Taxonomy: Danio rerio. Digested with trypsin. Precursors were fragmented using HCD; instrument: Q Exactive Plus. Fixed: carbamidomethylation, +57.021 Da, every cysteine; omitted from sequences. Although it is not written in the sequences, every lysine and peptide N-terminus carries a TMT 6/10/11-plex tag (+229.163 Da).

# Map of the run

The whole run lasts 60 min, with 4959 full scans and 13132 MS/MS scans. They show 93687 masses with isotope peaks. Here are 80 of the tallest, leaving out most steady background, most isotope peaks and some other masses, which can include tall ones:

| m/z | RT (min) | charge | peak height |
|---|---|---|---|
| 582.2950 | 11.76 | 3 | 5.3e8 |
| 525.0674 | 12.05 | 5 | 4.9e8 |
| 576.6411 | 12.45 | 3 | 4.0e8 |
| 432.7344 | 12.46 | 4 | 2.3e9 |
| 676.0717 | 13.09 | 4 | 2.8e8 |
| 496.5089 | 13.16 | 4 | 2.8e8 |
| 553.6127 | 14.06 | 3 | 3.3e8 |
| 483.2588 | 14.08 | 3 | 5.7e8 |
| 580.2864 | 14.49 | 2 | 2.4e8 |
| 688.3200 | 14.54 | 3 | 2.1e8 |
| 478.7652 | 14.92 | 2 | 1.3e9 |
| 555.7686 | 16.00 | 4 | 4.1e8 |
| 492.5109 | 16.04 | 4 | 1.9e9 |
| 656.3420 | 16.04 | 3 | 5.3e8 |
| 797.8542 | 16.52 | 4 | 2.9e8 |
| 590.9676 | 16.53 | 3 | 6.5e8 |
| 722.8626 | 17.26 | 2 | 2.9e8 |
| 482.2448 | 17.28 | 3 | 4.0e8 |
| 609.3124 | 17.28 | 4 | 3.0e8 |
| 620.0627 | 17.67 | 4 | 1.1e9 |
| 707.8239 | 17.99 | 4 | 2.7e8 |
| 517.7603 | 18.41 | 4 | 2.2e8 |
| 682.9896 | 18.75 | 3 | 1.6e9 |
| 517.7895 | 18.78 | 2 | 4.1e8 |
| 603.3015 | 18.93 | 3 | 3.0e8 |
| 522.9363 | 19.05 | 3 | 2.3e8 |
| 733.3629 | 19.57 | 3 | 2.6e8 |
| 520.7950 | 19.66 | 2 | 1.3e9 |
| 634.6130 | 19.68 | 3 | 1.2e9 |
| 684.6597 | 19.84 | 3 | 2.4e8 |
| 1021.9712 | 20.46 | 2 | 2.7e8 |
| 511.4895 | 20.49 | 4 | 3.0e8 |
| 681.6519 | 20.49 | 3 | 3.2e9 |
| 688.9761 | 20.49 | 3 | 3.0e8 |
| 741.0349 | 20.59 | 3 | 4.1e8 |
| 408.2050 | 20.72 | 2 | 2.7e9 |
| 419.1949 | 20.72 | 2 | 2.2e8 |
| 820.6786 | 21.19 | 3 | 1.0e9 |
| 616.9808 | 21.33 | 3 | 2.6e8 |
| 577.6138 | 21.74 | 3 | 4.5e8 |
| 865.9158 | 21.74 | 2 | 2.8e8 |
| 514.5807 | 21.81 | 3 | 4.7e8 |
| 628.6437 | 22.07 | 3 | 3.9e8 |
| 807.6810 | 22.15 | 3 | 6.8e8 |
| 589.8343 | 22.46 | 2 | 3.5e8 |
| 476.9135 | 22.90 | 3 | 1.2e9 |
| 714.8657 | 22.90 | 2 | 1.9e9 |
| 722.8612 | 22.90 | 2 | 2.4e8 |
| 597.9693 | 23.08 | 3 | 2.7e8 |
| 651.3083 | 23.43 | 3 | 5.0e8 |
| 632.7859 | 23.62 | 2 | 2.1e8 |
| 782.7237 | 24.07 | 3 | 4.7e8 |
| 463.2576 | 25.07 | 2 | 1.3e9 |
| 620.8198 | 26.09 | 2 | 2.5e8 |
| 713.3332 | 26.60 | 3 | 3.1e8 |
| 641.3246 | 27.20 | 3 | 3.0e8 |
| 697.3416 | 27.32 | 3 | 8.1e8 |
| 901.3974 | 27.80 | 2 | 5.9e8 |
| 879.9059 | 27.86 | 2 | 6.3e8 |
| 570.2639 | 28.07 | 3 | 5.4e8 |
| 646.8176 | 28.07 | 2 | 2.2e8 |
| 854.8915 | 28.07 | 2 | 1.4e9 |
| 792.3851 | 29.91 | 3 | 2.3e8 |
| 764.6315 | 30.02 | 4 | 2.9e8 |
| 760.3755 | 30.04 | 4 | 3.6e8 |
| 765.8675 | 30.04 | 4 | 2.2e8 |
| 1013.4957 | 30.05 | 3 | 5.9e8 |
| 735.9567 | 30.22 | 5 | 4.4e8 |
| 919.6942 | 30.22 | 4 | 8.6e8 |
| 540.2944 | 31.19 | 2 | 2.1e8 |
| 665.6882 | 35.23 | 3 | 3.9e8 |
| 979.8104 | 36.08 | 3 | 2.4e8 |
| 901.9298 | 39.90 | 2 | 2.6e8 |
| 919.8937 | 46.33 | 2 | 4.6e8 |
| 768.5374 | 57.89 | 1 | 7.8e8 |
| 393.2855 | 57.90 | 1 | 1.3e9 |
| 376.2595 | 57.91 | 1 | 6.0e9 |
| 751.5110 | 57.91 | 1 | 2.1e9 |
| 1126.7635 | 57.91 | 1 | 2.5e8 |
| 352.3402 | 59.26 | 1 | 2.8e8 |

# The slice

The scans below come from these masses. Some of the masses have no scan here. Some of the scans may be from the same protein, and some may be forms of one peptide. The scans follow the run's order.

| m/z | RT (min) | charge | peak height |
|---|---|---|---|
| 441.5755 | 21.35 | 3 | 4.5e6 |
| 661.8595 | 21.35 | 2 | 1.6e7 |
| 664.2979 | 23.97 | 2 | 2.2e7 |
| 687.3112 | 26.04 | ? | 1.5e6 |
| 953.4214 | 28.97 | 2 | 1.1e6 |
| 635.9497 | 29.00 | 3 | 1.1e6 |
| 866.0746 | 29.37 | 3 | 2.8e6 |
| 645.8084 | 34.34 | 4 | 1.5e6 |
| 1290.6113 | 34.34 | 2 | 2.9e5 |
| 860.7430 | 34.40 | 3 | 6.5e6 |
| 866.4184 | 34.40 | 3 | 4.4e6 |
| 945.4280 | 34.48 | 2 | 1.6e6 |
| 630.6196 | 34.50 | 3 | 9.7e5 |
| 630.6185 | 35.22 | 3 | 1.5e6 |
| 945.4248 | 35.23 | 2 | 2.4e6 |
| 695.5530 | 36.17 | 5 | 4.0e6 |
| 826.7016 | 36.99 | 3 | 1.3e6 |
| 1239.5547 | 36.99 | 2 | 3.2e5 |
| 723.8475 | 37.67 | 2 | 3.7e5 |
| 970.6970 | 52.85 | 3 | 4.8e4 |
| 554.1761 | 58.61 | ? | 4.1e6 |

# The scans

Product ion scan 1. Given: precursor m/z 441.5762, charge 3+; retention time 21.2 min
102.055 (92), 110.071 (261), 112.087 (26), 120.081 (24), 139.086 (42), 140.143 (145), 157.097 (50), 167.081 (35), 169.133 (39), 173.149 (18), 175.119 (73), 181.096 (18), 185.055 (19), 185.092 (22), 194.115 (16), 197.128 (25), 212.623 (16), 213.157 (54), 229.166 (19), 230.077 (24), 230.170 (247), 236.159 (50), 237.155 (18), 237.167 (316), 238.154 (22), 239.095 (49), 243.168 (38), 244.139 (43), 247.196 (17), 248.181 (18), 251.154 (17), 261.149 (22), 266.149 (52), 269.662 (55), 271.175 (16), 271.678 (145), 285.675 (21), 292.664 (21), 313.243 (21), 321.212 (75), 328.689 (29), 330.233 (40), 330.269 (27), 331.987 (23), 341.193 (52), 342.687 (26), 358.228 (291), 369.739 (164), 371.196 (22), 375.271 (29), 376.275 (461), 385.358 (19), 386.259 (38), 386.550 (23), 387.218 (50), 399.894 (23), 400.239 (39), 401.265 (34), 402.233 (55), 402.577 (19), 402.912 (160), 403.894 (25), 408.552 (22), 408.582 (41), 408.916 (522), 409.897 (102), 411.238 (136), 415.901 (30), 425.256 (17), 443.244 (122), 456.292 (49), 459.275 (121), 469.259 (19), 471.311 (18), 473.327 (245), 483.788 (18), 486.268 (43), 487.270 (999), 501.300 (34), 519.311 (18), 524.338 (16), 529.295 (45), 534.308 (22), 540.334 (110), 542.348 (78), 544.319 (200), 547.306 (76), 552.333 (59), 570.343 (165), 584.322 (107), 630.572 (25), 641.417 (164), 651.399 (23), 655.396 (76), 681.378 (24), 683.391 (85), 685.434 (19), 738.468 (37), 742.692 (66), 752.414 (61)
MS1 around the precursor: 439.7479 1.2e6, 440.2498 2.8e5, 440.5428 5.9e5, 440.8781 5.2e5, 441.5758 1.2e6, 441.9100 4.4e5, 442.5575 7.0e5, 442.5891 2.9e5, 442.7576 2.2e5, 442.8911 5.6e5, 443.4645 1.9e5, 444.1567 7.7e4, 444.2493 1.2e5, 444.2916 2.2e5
Ion assignments: [(102.06, "imm(E)"), (169.13, "int(PV-28)"), (197.13, "int(PV)"), (230.17, "tag ion"), (237.17, "y2^2"), (271.68, "y3-98^2"), (321.21, "y4-98^2"), (330.23, "a1"), (358.23, "b1"), (369.74, "y5-98^2"), (376.28, "y1"), (408.92, "p-98^3"), (459.28, "a2"), (469.26, "b2-18"), (473.33, "y2"), (487.27, "b2"), (542.35, "y3-98"), (584.32, "b3"), (641.42, "y4-98"), (655.40, "a4"), (683.39, "b4"), (738.47, "y5-98"), (752.41, "b5-98")]
Leading candidate: QEPVS[Phospho]PK
Estimated confidence: 99%
Other candidates: -
Source protein: Nuclear receptor coactivator 2 (ncoa2, Q98TW1)

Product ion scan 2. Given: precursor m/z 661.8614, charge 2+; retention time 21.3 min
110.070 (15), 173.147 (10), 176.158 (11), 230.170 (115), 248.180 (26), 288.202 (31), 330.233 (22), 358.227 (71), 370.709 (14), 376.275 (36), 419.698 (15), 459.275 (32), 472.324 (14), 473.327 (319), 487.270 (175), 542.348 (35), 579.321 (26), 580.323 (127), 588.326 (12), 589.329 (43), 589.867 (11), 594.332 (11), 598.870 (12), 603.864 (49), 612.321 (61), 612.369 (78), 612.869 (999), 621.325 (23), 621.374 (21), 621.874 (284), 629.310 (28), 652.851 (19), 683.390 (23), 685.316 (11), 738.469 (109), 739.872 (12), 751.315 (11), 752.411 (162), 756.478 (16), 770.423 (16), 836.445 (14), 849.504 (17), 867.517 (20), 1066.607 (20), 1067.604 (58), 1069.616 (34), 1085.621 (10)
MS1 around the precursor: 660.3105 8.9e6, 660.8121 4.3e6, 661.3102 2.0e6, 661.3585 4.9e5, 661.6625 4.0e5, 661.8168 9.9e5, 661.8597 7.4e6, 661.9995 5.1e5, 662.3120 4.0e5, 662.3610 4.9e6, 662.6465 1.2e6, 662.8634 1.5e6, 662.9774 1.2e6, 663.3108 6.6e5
Same neutral mass as scan 1, in a different charge state and at about the same time. Recurring here: scan 1's b1, b2, b4, y1 and y2.
Ion assignments: [(230.17, "tag ion"), (330.23, "a1"), (358.23, "b1"), (376.28, "y1"), (459.28, "a2"), (473.33, "y2"), (487.27, "b2"), (542.35, "y3-98"), (612.87, "p-98^2"), (652.85, "p-18^2"), (683.39, "b4"), (738.47, "y5-98"), (752.41, "b5-98"), (836.45, "y5"), (867.52, "y6-98")]
Leading candidate: QEPVS[Phospho]PK
Estimated confidence: 99%
Other candidates: -
Source protein: Nuclear receptor coactivator 2 (ncoa2, Q98TW1)

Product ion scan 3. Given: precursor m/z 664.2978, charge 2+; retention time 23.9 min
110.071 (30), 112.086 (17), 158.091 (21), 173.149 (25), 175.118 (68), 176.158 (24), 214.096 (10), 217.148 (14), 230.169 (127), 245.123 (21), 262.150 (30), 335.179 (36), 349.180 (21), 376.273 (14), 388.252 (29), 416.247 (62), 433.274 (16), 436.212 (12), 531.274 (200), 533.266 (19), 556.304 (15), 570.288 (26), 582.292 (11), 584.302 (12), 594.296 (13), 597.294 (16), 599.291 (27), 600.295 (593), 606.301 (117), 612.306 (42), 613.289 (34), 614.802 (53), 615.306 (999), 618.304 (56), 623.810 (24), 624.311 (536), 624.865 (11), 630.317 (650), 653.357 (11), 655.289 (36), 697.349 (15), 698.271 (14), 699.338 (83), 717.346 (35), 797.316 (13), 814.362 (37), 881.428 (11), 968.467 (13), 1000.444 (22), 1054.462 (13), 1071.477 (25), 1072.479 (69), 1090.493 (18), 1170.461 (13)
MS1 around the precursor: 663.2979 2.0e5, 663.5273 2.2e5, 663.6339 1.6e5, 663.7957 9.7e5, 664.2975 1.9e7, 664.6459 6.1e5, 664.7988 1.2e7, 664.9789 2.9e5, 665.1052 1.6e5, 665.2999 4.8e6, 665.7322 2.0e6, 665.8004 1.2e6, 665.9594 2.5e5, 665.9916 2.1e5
Ion assignments: [(112.09, "imm(R-17)"), (158.09, "y1-17"), (175.12, "y1"), (230.17, "tag ion"), (245.12, "y2-17"), (262.15, "y2"), (349.18, "y3"), (388.25, "a1"), (416.25, "b1"), (436.21, "y4"), (531.27, "b2"), (533.27, "y5"), (600.30, "b3-98"), (612.31, "y6-18"), (613.29, "y6-17"), (615.31, "p-98^2"), (630.32, "y6"), (655.29, "p-18^2"), (697.35, "b4-98"), (698.27, "b3"), (699.34, "y7-98"), (797.32, "y7"), (814.36, "y8-98"), (881.43, "b6-98"), (968.47, "b7-98")]
Leading candidate: WDS[Phospho]PPSSSR
Estimated confidence: 99%
Other candidates: -
Source protein: Uncharacterized protein si:ch211-195b21.5 (si:ch211-195b21.5, A0A8M1QKS5)

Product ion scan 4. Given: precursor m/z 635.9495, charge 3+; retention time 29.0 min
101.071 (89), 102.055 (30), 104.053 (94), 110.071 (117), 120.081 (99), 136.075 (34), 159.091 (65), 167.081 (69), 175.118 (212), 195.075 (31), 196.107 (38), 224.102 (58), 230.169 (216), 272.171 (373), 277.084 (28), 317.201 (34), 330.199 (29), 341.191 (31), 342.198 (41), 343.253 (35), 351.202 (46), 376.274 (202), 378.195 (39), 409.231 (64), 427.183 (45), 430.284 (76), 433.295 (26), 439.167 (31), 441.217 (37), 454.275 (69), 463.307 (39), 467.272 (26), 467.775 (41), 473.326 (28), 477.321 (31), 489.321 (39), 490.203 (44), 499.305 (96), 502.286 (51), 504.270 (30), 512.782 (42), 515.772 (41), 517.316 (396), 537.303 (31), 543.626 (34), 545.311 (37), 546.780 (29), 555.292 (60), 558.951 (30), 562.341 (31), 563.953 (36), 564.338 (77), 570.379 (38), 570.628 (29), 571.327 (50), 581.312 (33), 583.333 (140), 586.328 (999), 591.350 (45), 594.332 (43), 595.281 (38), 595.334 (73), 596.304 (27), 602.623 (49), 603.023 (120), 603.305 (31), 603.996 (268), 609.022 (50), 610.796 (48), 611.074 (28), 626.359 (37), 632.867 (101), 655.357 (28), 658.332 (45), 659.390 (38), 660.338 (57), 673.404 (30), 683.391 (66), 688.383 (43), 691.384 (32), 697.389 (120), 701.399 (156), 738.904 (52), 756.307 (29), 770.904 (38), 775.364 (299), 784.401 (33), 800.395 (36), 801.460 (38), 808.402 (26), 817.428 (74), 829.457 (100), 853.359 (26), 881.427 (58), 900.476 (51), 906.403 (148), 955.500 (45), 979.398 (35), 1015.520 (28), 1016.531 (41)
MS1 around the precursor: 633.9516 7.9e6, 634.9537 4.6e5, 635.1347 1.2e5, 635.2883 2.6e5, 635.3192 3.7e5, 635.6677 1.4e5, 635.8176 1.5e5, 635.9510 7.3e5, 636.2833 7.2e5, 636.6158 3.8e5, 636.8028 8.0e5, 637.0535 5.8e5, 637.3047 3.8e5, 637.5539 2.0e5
Ion assignments: [(101.07, "imm(Q)"), (104.05, "imm(M)"), (175.12, "y1"), (230.17, "tag ion"), (272.17, "y2"), (341.19, "y3-98"), (343.25, "b1"), (378.20, "y7-98^2"), (427.18, "y7^2"), (430.28, "b2"), (439.17, "y3"), (454.28, "y4-98"), (489.32, "a3"), (490.20, "y9-98^2"), (499.31, "b3-18"), (517.32, "b3"), (658.33, "y6-98"), (673.40, "a5"), (683.39, "b5-18"), (701.40, "b5"), (756.31, "y6"), (801.46, "a6"), (829.46, "b6"), (853.36, "y7"), (955.50, "b8-98"), (979.40, "y9-98")]
Leading candidate: LSSPSQGS[Phospho]PGM[Oxidation]LS[Phospho]PR
Estimated confidence: 99%
Other candidates: -
Source protein: Nuclear receptor coactivator 2 (ncoa2, Q98TW1)

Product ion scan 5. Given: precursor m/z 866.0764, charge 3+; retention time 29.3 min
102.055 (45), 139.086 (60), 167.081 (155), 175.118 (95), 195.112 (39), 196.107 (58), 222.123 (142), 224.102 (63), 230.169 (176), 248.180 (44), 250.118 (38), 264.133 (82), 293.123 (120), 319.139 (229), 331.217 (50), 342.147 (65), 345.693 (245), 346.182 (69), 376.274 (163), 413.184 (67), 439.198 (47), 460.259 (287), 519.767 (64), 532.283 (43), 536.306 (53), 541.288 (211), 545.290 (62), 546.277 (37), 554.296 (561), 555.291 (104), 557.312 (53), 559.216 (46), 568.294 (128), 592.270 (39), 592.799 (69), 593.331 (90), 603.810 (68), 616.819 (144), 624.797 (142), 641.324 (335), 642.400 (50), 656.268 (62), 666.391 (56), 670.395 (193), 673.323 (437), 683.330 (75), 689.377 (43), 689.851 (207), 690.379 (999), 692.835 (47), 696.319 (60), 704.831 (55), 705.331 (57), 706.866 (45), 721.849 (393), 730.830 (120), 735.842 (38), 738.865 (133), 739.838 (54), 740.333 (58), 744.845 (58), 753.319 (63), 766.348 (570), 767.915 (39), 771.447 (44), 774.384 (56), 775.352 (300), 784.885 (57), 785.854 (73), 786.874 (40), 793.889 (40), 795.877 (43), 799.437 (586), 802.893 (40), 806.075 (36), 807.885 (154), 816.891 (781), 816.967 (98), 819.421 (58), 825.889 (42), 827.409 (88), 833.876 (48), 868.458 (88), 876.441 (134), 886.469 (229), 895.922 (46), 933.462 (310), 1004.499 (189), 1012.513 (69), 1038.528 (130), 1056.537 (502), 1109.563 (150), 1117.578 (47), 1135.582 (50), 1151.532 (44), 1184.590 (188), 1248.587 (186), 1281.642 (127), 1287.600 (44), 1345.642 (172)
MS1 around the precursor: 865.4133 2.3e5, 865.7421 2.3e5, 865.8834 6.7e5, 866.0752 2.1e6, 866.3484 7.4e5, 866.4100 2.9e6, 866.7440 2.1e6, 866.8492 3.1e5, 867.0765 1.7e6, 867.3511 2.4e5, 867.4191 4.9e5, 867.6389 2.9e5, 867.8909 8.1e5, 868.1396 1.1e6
Ion assignments: [(102.06, "imm(E)"), (195.11, "int(PP)"), (230.17, "tag ion"), (331.22, "b1"), (342.15, "int(PPM[Oxidation])"), (345.69, "y4^2"), (376.27, "y1"), (413.18, "int(PPM[Oxidation]A)"), (439.20, "int(PPPM[Oxidation])"), (460.26, "b2"), (536.31, "y2"), (557.31, "b3"), (559.22, "int(PM[Oxidation]AGGE)"), (592.80, "y10-64^2"), (593.33, "y3"), (624.80, "y10^2"), (641.32, "y11-64^2"), (642.40, "a4"), (670.40, "b4"), (673.32, "y11^2"), (689.85, "y12-64^2"), (690.38, "y4"), (721.85, "y12^2"), (771.45, "a5"), (799.44, "b5"), (819.42, "y5"), (868.46, "b6-18"), (876.44, "y6"), (886.47, "b6"), (933.46, "y7"), (1004.50, "y8"), (1056.54, "b8-98"), (1151.53, "y9"), (1184.59, "y10-64"), (1248.59, "y10"), (1281.64, "y11-64"), (1345.64, "y11")]
Leading candidate: TEPIESTS[Phospho]PPPM[Oxidation]AGGEPGCK
Estimated confidence: 80%
Other candidates: TEPIEST[Phospho]SPPPM[Oxidation]AGGEPGCK (20%)
The fragments leave the site open.
Source protein: Nuclear receptor coactivator 2 (ncoa2, Q98TW1)

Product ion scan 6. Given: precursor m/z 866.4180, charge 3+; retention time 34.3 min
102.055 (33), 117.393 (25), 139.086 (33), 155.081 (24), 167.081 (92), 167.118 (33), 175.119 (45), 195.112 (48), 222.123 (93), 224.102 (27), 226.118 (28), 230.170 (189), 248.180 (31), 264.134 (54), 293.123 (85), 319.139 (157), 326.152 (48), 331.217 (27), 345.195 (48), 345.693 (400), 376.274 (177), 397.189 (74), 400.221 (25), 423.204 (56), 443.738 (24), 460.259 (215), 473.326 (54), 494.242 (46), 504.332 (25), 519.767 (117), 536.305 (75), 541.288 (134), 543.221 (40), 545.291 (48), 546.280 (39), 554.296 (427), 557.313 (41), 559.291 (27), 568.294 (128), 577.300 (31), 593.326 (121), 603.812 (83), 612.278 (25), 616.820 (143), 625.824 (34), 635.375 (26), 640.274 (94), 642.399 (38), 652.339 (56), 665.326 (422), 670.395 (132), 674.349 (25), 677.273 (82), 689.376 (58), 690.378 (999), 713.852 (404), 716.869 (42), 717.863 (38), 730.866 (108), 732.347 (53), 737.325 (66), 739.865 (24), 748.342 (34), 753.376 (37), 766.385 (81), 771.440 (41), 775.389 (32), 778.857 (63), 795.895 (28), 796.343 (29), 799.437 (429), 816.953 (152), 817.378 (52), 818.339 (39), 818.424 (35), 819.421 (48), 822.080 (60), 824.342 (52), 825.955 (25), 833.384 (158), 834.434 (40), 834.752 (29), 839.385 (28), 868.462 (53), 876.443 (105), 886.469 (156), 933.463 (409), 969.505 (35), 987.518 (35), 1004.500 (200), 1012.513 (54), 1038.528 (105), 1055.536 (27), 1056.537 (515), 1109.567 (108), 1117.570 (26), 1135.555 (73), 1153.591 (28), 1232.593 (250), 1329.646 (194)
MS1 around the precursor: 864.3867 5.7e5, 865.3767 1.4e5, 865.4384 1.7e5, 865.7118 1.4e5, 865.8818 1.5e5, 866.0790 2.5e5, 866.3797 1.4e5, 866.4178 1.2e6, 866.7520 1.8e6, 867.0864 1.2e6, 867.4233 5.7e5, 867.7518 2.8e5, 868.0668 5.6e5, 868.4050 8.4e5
Ion assignments: [(102.06, "imm(E)"), (155.08, "int(PG)"), (167.12, "int(PP-28)"), (195.11, "int(PP)"), (230.17, "tag ion"), (331.22, "b1"), (345.69, "y4^2"), (376.27, "y1"), (460.26, "b2"), (494.24, "y8-17^2"), (536.31, "y2"), (557.31, "b3"), (593.33, "y3"), (642.40, "a4"), (670.40, "b4"), (690.38, "y4"), (771.44, "a5"), (796.34, "y13-18^2"), (799.44, "b5"), (819.42, "y5"), (868.46, "b6-18"), (876.44, "y6"), (886.47, "b6"), (933.46, "y7"), (969.51, "b7-18"), (987.52, "b7"), (1004.50, "y8"), (1056.54, "b8-98"), (1153.59, "b9-98")]
Leading candidate: TEPIESTS[Phospho]PPPM[Oxidation]AGGEPGCK via the M+1 peak
Estimated confidence: 85%
Other candidates: TEPIESTS[Phospho]P[Oxidation]PPMAGGEPGCK via the M+1 peak (10%)
The fragments leave the site open.
Source protein: Nuclear receptor coactivator 2 (ncoa2, Q98TW1)

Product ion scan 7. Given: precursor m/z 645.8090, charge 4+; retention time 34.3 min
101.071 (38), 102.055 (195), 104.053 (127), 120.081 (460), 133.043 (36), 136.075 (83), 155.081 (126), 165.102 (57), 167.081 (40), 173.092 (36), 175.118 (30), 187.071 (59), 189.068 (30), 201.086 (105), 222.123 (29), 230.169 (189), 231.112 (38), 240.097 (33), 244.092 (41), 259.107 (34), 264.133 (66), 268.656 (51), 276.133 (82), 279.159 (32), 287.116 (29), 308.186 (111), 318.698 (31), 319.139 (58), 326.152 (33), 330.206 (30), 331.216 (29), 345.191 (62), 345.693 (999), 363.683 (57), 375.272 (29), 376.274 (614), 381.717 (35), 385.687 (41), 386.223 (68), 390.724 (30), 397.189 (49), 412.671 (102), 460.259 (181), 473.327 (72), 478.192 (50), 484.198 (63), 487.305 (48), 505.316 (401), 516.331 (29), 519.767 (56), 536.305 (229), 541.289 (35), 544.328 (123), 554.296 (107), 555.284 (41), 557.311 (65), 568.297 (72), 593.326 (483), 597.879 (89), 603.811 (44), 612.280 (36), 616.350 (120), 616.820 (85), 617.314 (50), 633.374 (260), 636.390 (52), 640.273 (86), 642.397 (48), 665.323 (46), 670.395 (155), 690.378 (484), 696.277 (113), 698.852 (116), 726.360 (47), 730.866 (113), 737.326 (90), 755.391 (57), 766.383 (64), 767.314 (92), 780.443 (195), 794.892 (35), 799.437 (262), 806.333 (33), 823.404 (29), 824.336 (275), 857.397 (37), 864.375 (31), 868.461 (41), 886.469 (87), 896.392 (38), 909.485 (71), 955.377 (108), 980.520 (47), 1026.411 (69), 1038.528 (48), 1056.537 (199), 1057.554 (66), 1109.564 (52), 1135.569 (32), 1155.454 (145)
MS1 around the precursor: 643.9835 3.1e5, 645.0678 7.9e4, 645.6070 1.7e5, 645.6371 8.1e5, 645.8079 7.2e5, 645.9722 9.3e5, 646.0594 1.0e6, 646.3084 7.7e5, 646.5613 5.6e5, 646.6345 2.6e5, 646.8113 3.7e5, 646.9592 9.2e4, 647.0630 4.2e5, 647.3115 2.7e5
Ion assignments: [(102.06, "imm(E)"), (104.05, "imm(M)"), (133.04, "imm(C(cam))"), (230.17, "tag ion"), (244.09, "int(GGE)"), (268.66, "y2^2"), (326.15, "int(PPM)"), (331.22, "b1"), (345.69, "y4^2"), (376.27, "y1"), (397.19, "int(PPMA)"), (460.26, "b2"), (536.31, "y2"), (557.31, "b3"), (593.33, "y3"), (642.40, "a4"), (665.32, "y11^2"), (670.40, "b4"), (690.38, "y4"), (799.44, "b5"), (868.46, "b6-18"), (886.47, "b6"), (1056.54, "b8-98")]
Leading candidate: TEPIESTS[Phospho]PPPMAGGEPGCK
Estimated confidence: 80%
Other candidates: TEPIEST[Phospho]SPPPMAGGEPGCK (15%)
The fragments leave the site open.
Source protein: Nuclear receptor coactivator 2 (ncoa2, Q98TW1)

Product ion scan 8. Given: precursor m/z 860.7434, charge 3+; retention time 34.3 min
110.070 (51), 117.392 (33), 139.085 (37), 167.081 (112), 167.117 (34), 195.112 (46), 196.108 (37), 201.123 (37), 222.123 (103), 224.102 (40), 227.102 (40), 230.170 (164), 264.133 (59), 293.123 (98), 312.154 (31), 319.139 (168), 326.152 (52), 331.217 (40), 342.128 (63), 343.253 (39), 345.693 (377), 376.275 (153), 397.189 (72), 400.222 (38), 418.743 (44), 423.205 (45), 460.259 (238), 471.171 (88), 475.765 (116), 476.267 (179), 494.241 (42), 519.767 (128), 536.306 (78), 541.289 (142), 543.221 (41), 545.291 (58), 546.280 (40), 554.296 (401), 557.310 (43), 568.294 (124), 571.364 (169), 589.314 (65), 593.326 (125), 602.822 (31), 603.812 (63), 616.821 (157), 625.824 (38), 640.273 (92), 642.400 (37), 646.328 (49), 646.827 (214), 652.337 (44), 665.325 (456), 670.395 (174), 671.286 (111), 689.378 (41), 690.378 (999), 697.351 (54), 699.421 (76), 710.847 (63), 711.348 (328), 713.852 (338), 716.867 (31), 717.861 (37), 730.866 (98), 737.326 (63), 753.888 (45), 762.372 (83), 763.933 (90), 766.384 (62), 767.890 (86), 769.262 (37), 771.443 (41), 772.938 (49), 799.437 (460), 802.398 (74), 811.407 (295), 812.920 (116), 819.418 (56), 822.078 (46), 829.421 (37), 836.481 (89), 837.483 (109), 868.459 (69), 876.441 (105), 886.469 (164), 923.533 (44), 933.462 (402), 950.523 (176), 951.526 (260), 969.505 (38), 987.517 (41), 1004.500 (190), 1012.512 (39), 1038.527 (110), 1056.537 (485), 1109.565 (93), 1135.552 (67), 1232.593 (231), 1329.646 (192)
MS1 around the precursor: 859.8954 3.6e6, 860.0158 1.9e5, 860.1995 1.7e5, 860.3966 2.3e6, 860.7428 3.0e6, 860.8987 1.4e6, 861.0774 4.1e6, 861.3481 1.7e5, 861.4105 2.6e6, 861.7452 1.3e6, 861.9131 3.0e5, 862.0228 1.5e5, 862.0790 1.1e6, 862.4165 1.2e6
Ion assignments: [(167.12, "int(PP-28)"), (195.11, "int(PP)"), (227.10, "int(EP)"), (230.17, "tag ion"), (326.15, "int(PPM)"), (331.22, "b1"), (345.69, "y4^2"), (376.28, "y1"), (397.19, "int(PPMA)"), (423.21, "int(PPPM)"), (460.26, "b2"), (494.24, "y8-17^2"), (536.31, "y2"), (543.22, "int(PMAGGE)"), (557.31, "b3"), (593.33, "y3"), (642.40, "a4"), (665.33, "y11^2"), (670.40, "b4"), (690.38, "y4"), (713.85, "y12^2"), (771.44, "a5"), (799.44, "b5"), (802.40, "y5-17"), (819.42, "y5"), (868.46, "b6-18"), (876.44, "y6"), (886.47, "b6"), (933.46, "y7"), (969.51, "b7-18"), (987.52, "b7"), (1004.50, "y8"), (1056.54, "b8-98"), (1232.59, "y10"), (1329.65, "y11")]
Leading candidate: TEPIESTS[Phospho]PPPMAGGEPGCK
Estimated confidence: 98%
Other candidates: -
Source protein: Nuclear receptor coactivator 2 (ncoa2, Q98TW1)

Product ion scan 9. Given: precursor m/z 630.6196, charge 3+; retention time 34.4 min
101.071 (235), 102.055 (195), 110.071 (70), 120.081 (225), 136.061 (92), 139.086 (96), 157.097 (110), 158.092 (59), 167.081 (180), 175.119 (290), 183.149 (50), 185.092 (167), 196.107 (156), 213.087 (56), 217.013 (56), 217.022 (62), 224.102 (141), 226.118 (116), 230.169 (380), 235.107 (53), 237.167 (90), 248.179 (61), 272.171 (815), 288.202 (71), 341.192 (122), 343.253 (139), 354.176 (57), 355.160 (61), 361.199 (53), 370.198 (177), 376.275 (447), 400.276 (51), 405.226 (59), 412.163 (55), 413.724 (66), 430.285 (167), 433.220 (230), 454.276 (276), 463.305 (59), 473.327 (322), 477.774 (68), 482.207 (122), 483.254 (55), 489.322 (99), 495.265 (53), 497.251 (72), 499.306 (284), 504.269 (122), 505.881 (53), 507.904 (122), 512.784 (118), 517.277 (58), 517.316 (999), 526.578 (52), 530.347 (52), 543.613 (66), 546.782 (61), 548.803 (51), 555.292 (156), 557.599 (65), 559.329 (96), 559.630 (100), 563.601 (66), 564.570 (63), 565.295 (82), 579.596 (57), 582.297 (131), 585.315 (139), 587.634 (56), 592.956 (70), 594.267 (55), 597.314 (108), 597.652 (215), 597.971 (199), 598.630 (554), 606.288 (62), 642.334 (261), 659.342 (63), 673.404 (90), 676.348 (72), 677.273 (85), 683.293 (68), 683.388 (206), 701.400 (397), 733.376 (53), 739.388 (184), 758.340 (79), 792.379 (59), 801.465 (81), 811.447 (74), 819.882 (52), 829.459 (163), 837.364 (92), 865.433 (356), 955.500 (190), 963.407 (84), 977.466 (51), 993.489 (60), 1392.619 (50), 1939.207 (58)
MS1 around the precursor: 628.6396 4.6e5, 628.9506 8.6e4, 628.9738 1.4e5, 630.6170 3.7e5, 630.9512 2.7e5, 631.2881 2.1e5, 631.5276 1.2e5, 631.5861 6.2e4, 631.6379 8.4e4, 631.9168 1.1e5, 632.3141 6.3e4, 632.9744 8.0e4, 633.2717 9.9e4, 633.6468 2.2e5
Against scan 4, this peptide measures about 15.99 Da lighter. Recurring here: that scan's b1, b2, b3, b5, b6, y1 and y2. Moved by the same mass: that scan's y7 to 837.36.
Ion assignments: [(101.07, "imm(Q)"), (157.10, "int(SP-28)"), (158.09, "y1-17"), (167.08, "int(SP-18)"), (175.12, "y1"), (185.09, "int(SP)"), (230.17, "tag ion"), (272.17, "y2"), (341.19, "y3-98"), (343.25, "b1"), (370.20, "y7-98^2"), (430.29, "b2"), (454.28, "y4-98"), (482.21, "y9-98^2"), (489.32, "a3"), (499.31, "b3-18"), (517.32, "b3"), (585.32, "y5-98"), (642.33, "y6-98"), (673.40, "a5"), (683.29, "y5"), (683.39, "b5-18"), (701.40, "b5"), (739.39, "y7-98"), (801.47, "a6"), (811.45, "b6-18"), (829.46, "b6"), (837.36, "y7"), (955.50, "b8-98"), (963.41, "y9-98")]
Leading candidate: LSSPSQGS[Phospho]PGMLS[Phospho]PR
Estimated confidence: 99%
Other candidates: -
Source protein: Nuclear receptor coactivator 2 (ncoa2, Q98TW1)

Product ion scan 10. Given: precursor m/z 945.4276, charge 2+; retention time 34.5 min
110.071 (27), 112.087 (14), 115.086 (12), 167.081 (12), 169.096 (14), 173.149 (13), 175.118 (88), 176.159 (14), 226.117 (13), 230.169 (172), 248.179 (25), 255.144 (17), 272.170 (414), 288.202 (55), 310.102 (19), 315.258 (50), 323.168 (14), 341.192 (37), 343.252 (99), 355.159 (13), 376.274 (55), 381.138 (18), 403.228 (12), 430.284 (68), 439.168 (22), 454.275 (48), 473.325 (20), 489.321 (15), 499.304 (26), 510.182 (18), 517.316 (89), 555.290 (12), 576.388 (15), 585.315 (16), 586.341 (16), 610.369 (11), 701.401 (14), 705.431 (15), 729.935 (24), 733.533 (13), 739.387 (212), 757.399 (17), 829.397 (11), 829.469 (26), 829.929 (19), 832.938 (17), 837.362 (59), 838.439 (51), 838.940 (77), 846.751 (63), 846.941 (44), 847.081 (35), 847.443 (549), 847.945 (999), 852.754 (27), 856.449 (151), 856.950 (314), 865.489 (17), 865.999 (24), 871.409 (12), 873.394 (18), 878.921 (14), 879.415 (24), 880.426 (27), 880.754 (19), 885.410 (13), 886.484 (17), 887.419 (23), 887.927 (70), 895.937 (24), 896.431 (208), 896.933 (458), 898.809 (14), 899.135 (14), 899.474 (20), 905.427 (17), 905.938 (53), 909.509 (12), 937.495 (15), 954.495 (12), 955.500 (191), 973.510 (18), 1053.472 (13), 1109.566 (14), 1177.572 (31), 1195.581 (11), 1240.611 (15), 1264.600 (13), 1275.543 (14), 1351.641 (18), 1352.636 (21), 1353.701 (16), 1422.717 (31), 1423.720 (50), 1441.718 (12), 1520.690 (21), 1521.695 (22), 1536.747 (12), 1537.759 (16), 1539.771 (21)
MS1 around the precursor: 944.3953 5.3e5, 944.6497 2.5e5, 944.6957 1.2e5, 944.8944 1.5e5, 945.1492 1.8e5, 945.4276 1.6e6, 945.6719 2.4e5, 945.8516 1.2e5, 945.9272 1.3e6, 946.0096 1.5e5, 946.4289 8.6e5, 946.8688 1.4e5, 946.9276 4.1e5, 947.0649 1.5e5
Same neutral mass as scan 9, in a different charge state and at about the same time. The peaks in common include scan 9's b1, b2, b3, b5, y1, y2 and y7.
Ion assignments: [(112.09, "imm(R-17)"), (175.12, "y1"), (230.17, "tag ion"), (255.14, "y2-17"), (272.17, "y2"), (315.26, "a1"), (341.19, "y3-98"), (343.25, "b1"), (430.28, "b2"), (439.17, "y3"), (454.28, "y4-98"), (489.32, "a3"), (499.30, "b3-18"), (517.32, "b3"), (585.32, "y5-98"), (701.40, "b5"), (739.39, "y7-98"), (837.36, "y7"), (886.48, "b7"), (896.43, "p-98^2"), (955.50, "b8-98"), (1053.47, "b8"), (1109.57, "b10-98"), (1240.61, "b11-98"), (1275.54, "y12-98"), (1353.70, "b12-98"), (1520.69, "b13-98"), (1521.70, "b13-98 13C")]
Leading candidate: LSSPSQGS[Phospho]PGMLS[Phospho]PR
Estimated confidence: 99%
Other candidates: -
Source protein: Nuclear receptor coactivator 2 (ncoa2, Q98TW1)

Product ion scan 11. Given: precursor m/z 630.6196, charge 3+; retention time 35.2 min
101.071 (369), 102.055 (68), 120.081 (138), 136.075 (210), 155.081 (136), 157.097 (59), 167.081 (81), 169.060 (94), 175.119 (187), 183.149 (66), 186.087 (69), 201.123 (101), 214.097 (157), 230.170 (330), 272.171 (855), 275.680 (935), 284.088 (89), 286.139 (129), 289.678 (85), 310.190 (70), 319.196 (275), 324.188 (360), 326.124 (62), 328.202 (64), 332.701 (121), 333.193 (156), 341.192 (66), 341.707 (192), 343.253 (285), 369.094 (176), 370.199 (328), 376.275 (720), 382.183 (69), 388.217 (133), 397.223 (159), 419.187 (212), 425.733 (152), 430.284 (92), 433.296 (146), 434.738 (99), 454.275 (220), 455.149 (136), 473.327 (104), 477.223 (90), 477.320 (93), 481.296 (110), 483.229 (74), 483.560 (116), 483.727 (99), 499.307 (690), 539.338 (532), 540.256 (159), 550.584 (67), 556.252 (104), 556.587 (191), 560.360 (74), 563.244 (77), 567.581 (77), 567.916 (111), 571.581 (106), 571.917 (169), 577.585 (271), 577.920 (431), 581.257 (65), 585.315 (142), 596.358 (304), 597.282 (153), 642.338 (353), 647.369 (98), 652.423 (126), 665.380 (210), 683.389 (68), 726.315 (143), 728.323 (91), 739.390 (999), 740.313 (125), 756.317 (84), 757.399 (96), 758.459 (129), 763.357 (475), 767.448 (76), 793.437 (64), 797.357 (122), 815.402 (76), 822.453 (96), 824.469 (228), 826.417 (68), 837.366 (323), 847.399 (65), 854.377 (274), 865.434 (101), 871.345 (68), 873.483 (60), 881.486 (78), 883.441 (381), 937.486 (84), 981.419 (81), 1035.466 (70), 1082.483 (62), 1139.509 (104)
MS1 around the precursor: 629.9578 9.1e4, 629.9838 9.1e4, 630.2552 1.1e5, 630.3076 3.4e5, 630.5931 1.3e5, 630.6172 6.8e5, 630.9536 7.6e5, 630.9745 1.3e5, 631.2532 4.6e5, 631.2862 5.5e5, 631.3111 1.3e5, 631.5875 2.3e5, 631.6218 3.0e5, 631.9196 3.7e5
The same precursor as scan 9. A modification may sit on another residue here, which would move the fragments between the two sites. The peaks in common include that scan's b1, b2, y1, y2 and y7.
Ion assignments: [(101.07, "imm(Q)"), (175.12, "y1"), (230.17, "tag ion"), (272.17, "y2"), (341.19, "y3-98"), (343.25, "b1"), (370.20, "y7-98^2"), (419.19, "y7^2"), (430.28, "b2"), (454.28, "y4-98"), (499.31, "b3-98"), (585.32, "y5-98"), (596.36, "b4-98"), (597.28, "b3"), (642.34, "y6-98"), (683.39, "b5-98"), (739.39, "y7-98"), (740.31, "y6"), (763.36, "b5-18"), (826.42, "y8-98"), (837.37, "y7"), (883.44, "y9-98"), (981.42, "y9"), (1035.47, "b8-18")]
Leading candidate: LSS[Phospho]PSQGSPGMLS[Phospho]PR
Estimated confidence: 98%
Other candidates: -
Source protein: Nuclear receptor coactivator 2 (ncoa2, Q98TW1)

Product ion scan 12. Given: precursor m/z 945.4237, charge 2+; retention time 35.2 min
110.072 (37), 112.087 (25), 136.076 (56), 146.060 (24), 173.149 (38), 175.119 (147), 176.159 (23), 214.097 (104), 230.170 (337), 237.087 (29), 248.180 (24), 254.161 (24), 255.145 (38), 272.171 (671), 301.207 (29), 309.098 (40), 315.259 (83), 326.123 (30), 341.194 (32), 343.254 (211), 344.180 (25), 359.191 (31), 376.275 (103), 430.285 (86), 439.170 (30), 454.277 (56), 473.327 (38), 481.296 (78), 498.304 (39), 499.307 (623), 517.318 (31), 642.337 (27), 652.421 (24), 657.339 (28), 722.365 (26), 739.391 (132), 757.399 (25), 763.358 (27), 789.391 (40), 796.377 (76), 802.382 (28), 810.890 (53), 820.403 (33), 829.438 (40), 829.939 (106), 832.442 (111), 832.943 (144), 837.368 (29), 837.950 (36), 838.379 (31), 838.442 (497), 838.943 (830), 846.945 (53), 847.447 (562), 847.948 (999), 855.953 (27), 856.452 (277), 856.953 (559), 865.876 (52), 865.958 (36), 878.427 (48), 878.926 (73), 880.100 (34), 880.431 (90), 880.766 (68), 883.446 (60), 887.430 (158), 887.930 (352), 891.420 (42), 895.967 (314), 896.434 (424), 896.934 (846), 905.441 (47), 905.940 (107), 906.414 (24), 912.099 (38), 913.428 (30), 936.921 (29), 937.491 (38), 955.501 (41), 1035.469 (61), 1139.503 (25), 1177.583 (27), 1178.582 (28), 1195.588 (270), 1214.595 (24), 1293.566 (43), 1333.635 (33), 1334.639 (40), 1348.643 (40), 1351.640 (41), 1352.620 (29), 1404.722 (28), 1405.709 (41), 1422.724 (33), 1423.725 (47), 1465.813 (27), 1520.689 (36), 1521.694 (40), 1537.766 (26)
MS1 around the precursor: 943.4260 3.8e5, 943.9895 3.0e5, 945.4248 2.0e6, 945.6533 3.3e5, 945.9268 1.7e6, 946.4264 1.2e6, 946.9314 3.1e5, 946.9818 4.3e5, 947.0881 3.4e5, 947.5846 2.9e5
Same neutral mass as scan 9, at another charge. A modification may sit on another residue here, which would move the fragments between the two sites. The peaks in common include that scan's b1, b2, y1, y2 and y7.
Ion assignments: [(112.09, "imm(R-17)"), (175.12, "y1"), (230.17, "tag ion"), (254.16, "y2-18"), (255.15, "y2-17"), (272.17, "y2"), (315.26, "a1"), (341.19, "y3-98"), (343.25, "b1"), (430.29, "b2"), (439.17, "y3"), (454.28, "y4-98"), (499.31, "b3-98"), (642.34, "y6-98"), (739.39, "y7-98"), (763.36, "b5-18"), (837.37, "y7"), (883.45, "y9-98"), (891.42, "b6-18"), (896.43, "p-98^2"), (896.93, "p-98^2 13C"), (955.50, "b8-98"), (1035.47, "b8-18"), (1195.59, "y12-98"), (1293.57, "y12"), (1520.69, "b13-98"), (1521.69, "b13-98 13C")]
Leading candidate: LSS[Phospho]PSQGSPGMLS[Phospho]PR
Estimated confidence: 99%
Other candidates: -
Source protein: Nuclear receptor coactivator 2 (ncoa2, Q98TW1)

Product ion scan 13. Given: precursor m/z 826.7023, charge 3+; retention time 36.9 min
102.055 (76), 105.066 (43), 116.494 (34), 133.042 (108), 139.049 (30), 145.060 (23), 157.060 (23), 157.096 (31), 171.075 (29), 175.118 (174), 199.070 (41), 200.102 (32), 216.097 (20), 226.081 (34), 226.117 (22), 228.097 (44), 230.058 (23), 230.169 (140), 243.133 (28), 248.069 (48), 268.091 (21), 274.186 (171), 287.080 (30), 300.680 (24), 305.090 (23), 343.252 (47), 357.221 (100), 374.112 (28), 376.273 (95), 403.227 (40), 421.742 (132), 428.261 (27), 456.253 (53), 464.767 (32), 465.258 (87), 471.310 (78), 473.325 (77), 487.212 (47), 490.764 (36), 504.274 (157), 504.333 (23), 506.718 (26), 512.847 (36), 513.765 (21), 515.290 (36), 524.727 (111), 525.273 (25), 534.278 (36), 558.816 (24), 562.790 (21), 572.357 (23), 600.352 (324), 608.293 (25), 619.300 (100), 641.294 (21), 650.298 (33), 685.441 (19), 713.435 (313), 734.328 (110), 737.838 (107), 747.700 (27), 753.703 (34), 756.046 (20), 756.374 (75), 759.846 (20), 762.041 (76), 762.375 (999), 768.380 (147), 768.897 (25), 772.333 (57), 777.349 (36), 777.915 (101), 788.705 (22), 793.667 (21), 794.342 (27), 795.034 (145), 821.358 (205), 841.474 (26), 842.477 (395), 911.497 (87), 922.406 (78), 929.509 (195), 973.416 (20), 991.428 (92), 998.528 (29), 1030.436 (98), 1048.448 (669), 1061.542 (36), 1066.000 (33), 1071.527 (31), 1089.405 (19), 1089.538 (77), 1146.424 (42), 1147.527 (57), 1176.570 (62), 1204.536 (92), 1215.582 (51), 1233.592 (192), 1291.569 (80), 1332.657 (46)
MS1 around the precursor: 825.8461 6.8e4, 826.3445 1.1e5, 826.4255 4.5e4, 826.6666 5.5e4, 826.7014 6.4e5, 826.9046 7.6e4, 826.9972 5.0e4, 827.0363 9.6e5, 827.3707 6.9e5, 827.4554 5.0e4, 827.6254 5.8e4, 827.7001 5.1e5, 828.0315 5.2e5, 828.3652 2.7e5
Ion assignments: [(102.06, "imm(E)"), (133.04, "imm(C(cam))"), (145.06, "int(SG)"), (157.10, "int(GV)"), (175.12, "y1"), (230.06, "int(SC-18)"), (230.17, "tag ion"), (243.13, "int(EL)"), (248.07, "int(SC)"), (274.19, "y2"), (287.08, "int(CSG-18)"), (305.09, "int(CSG)"), (343.25, "b1"), (403.23, "y3"), (471.31, "b2"), (504.27, "y4"), (524.73, "y10-98^2"), (572.36, "a3"), (600.35, "b3"), (619.30, "y5"), (685.44, "a4"), (713.44, "b4"), (734.33, "y6"), (821.36, "y7"), (842.48, "b5"), (911.50, "b6-18"), (922.41, "y8"), (929.51, "b6"), (991.43, "y9-98"), (1048.45, "y10-98"), (1061.54, "a7"), (1071.53, "b7-18"), (1089.41, "y9"), (1089.54, "b7"), (1146.42, "y10"), (1176.57, "b8"), (1204.54, "y12-98"), (1215.58, "b9-18"), (1233.59, "b9"), (1291.57, "y13-98"), (1332.66, "b10")]
Leading candidate: LQELESCSGVGS[Phospho]TSDDTEVR
Estimated confidence: 98%
Other candidates: -
Source protein: GTPase-activating protein and VPS9 domain-containing protein 1 (gapvd1, A0A8M3B237)

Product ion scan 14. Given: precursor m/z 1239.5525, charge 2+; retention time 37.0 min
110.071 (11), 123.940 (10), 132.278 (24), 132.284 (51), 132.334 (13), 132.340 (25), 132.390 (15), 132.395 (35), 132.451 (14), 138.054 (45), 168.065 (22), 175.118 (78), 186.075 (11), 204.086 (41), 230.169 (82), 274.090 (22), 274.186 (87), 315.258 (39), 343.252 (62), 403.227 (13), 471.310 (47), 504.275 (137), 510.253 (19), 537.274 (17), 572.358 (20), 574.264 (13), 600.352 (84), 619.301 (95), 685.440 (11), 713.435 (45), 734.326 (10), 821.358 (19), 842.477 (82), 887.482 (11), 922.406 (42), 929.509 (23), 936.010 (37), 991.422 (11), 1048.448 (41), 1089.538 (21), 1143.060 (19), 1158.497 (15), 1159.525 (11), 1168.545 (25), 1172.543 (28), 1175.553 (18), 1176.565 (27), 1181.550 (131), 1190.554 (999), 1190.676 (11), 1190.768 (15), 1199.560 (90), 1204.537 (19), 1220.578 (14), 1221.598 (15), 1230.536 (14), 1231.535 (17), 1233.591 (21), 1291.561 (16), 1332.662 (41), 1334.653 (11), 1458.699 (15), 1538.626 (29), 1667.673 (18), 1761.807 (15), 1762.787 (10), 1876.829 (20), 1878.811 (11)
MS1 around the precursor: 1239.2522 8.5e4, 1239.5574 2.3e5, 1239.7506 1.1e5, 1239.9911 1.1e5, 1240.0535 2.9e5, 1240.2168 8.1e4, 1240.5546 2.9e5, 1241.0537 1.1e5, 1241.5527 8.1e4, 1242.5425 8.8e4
The same neutral mass as scan 13, at another charge and at about the same time. Shared peaks include that scan's y1, y2, y3, y4, y5, y6, y7 and y8.
Ion assignments: [(175.12, "y1"), (230.17, "tag ion"), (274.19, "y2"), (315.26, "a1"), (343.25, "b1"), (403.23, "y3"), (471.31, "b2"), (504.28, "y4"), (572.36, "a3"), (574.26, "y11-98^2"), (600.35, "b3"), (619.30, "y5"), (685.44, "a4"), (713.44, "b4"), (734.33, "y6"), (821.36, "y7"), (842.48, "b5"), (922.41, "y8"), (929.51, "b6"), (991.42, "y9-98"), (1048.45, "y10-98"), (1089.54, "b7"), (1176.57, "b8"), (1190.55, "p-98^2"), (1204.54, "y12-98"), (1230.54, "p-18^2"), (1233.59, "b9"), (1291.56, "y13-98"), (1332.66, "b10"), (1458.70, "b12-98"), (1538.63, "y15-98"), (1667.67, "y16-98"), (1761.81, "b15-98"), (1876.83, "b16-98")]
Leading candidate: LQELESCSGVGS[Phospho]TSDDTEVR
Estimated confidence: 98%
Other candidates: -
Source protein: GTPase-activating protein and VPS9 domain-containing protein 1 (gapvd1, A0A8M3B237)

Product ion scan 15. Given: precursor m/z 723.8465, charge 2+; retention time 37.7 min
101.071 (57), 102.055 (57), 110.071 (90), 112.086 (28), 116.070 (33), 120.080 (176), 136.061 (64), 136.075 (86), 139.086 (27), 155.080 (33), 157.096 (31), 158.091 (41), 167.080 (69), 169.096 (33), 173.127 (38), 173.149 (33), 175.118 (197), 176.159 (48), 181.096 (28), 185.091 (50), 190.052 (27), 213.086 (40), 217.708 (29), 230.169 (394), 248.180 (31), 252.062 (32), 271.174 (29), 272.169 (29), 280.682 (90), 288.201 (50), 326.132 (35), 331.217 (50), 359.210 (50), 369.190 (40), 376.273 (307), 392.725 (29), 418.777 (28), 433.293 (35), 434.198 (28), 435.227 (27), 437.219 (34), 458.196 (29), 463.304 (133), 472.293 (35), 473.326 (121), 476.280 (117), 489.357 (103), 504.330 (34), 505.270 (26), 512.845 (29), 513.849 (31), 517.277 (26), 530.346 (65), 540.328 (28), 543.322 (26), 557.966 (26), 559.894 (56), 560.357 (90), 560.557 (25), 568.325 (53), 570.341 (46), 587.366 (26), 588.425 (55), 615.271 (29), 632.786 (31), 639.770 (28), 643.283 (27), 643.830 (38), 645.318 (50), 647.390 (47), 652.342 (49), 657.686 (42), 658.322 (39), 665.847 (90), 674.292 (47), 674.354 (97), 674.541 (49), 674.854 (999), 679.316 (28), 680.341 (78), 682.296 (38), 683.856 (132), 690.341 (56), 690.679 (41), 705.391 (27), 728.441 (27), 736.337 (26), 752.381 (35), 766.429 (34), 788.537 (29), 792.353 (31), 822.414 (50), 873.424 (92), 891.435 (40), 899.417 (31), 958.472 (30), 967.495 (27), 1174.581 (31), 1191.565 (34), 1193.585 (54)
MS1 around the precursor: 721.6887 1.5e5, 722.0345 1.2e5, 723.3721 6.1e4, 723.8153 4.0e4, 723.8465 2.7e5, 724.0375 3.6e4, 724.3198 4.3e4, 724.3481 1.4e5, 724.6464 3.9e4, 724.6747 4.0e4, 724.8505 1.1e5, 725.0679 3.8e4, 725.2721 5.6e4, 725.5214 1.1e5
Ion assignments: [(101.07, "imm(Q)"), (112.09, "imm(R-17)"), (136.08, "imm(Y)"), (158.09, "y1-17"), (175.12, "y1"), (230.17, "tag ion"), (272.17, "y2"), (472.29, "y4"), (517.28, "b3"), (652.34, "a4"), (674.85, "p-98^2"), (680.34, "b4"), (1174.58, "b9-98")]
Leading candidate: DTAYS[Phospho]QLSPR
Estimated confidence: 20%
Other candidates: DTAYSQLS[Phospho]PR (15%); GS[Phospho]MASLDSTLR (5%)
Source protein: Extracellular leucine-rich repeat and fibronectin type III domain containing 2a isoform X1 (elfn2a, A0AC58IDQ3), if the peptide is right

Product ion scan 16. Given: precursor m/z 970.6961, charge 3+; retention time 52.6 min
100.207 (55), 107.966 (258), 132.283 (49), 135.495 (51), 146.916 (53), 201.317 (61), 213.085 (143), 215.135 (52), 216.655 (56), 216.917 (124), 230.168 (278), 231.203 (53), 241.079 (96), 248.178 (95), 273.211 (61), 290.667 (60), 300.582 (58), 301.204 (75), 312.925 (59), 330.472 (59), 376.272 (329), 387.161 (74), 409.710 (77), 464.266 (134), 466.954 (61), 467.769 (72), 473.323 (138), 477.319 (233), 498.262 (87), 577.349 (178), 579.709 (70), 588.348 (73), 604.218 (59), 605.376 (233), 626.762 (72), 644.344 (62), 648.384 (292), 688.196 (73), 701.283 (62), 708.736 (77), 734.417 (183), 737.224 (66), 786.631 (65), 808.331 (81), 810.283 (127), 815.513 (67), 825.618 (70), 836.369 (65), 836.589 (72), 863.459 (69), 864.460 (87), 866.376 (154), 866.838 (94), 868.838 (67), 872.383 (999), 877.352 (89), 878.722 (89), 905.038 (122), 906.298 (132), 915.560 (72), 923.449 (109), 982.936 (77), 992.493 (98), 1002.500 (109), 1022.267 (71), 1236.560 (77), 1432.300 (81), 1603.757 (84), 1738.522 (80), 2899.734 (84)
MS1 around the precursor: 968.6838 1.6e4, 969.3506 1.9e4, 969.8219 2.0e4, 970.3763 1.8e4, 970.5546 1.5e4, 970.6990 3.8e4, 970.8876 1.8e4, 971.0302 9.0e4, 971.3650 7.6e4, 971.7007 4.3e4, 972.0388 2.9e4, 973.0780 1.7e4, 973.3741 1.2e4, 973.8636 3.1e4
Ion assignments: no assignments
Leading candidate: no peptide assigned

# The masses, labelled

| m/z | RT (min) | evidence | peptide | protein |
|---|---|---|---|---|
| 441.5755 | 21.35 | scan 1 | QEPVS[Phospho]PK | ncoa2 |
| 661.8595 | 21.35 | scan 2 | QEPVS[Phospho]PK | ncoa2 |
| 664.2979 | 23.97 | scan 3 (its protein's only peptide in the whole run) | WDS[Phospho]PPSSSR | si:ch211-195b21.5 (rests on one peptide) |
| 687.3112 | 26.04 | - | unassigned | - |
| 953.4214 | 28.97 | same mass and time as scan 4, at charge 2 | LSSPSQGS[Phospho]PGM[Oxidation]LS[Phospho]PR | ncoa2 |
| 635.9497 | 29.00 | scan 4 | LSSPSQGS[Phospho]PGM[Oxidation]LS[Phospho]PR | ncoa2 |
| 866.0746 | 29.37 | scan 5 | TEPIESTS[Phospho]PPPM[Oxidation]AGGEPGCK (site uncertain) | ncoa2 |
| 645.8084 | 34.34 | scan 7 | TEPIESTS[Phospho]PPPMAGGEPGCK (site uncertain) | ncoa2 |
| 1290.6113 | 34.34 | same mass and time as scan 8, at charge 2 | TEPIESTS[Phospho]PPPMAGGEPGCK | ncoa2 |
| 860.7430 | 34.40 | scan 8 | TEPIESTS[Phospho]PPPMAGGEPGCK | ncoa2 |
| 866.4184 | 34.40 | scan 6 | TEPIESTS[Phospho]PPPM[Oxidation]AGGEPGCK via the M+1 peak (site uncertain) | ncoa2 |
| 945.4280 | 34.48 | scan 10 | LSSPSQGS[Phospho]PGMLS[Phospho]PR | ncoa2 |
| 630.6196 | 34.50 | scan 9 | LSSPSQGS[Phospho]PGMLS[Phospho]PR | ncoa2 |
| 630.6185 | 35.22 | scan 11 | LSS[Phospho]PSQGSPGMLS[Phospho]PR | ncoa2 |
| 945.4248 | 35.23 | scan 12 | LSS[Phospho]PSQGSPGMLS[Phospho]PR | ncoa2 |
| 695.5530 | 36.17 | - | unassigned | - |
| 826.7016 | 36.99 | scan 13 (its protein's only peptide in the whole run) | LQELESCSGVGS[Phospho]TSDDTEVR | gapvd1 (rests on one peptide) |
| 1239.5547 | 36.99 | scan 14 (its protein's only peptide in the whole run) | LQELESCSGVGS[Phospho]TSDDTEVR | gapvd1 (rests on one peptide) |
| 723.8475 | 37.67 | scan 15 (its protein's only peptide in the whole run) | DTAYS[Phospho]QLSPR (only a guess) | elfn2a, if the peptide is right (rests on one peptide) |
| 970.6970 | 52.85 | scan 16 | unassigned | - |
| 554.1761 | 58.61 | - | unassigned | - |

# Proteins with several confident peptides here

- Scans 1, 2, 4, 5, 6, 7, 8, 9, 10, 11 and 12: 3 peptides of Nuclear receptor coactivator 2 (ncoa2, Q98TW1). These scans cover residues 464-478, 638-657 and 729-735 of its 1505 residues.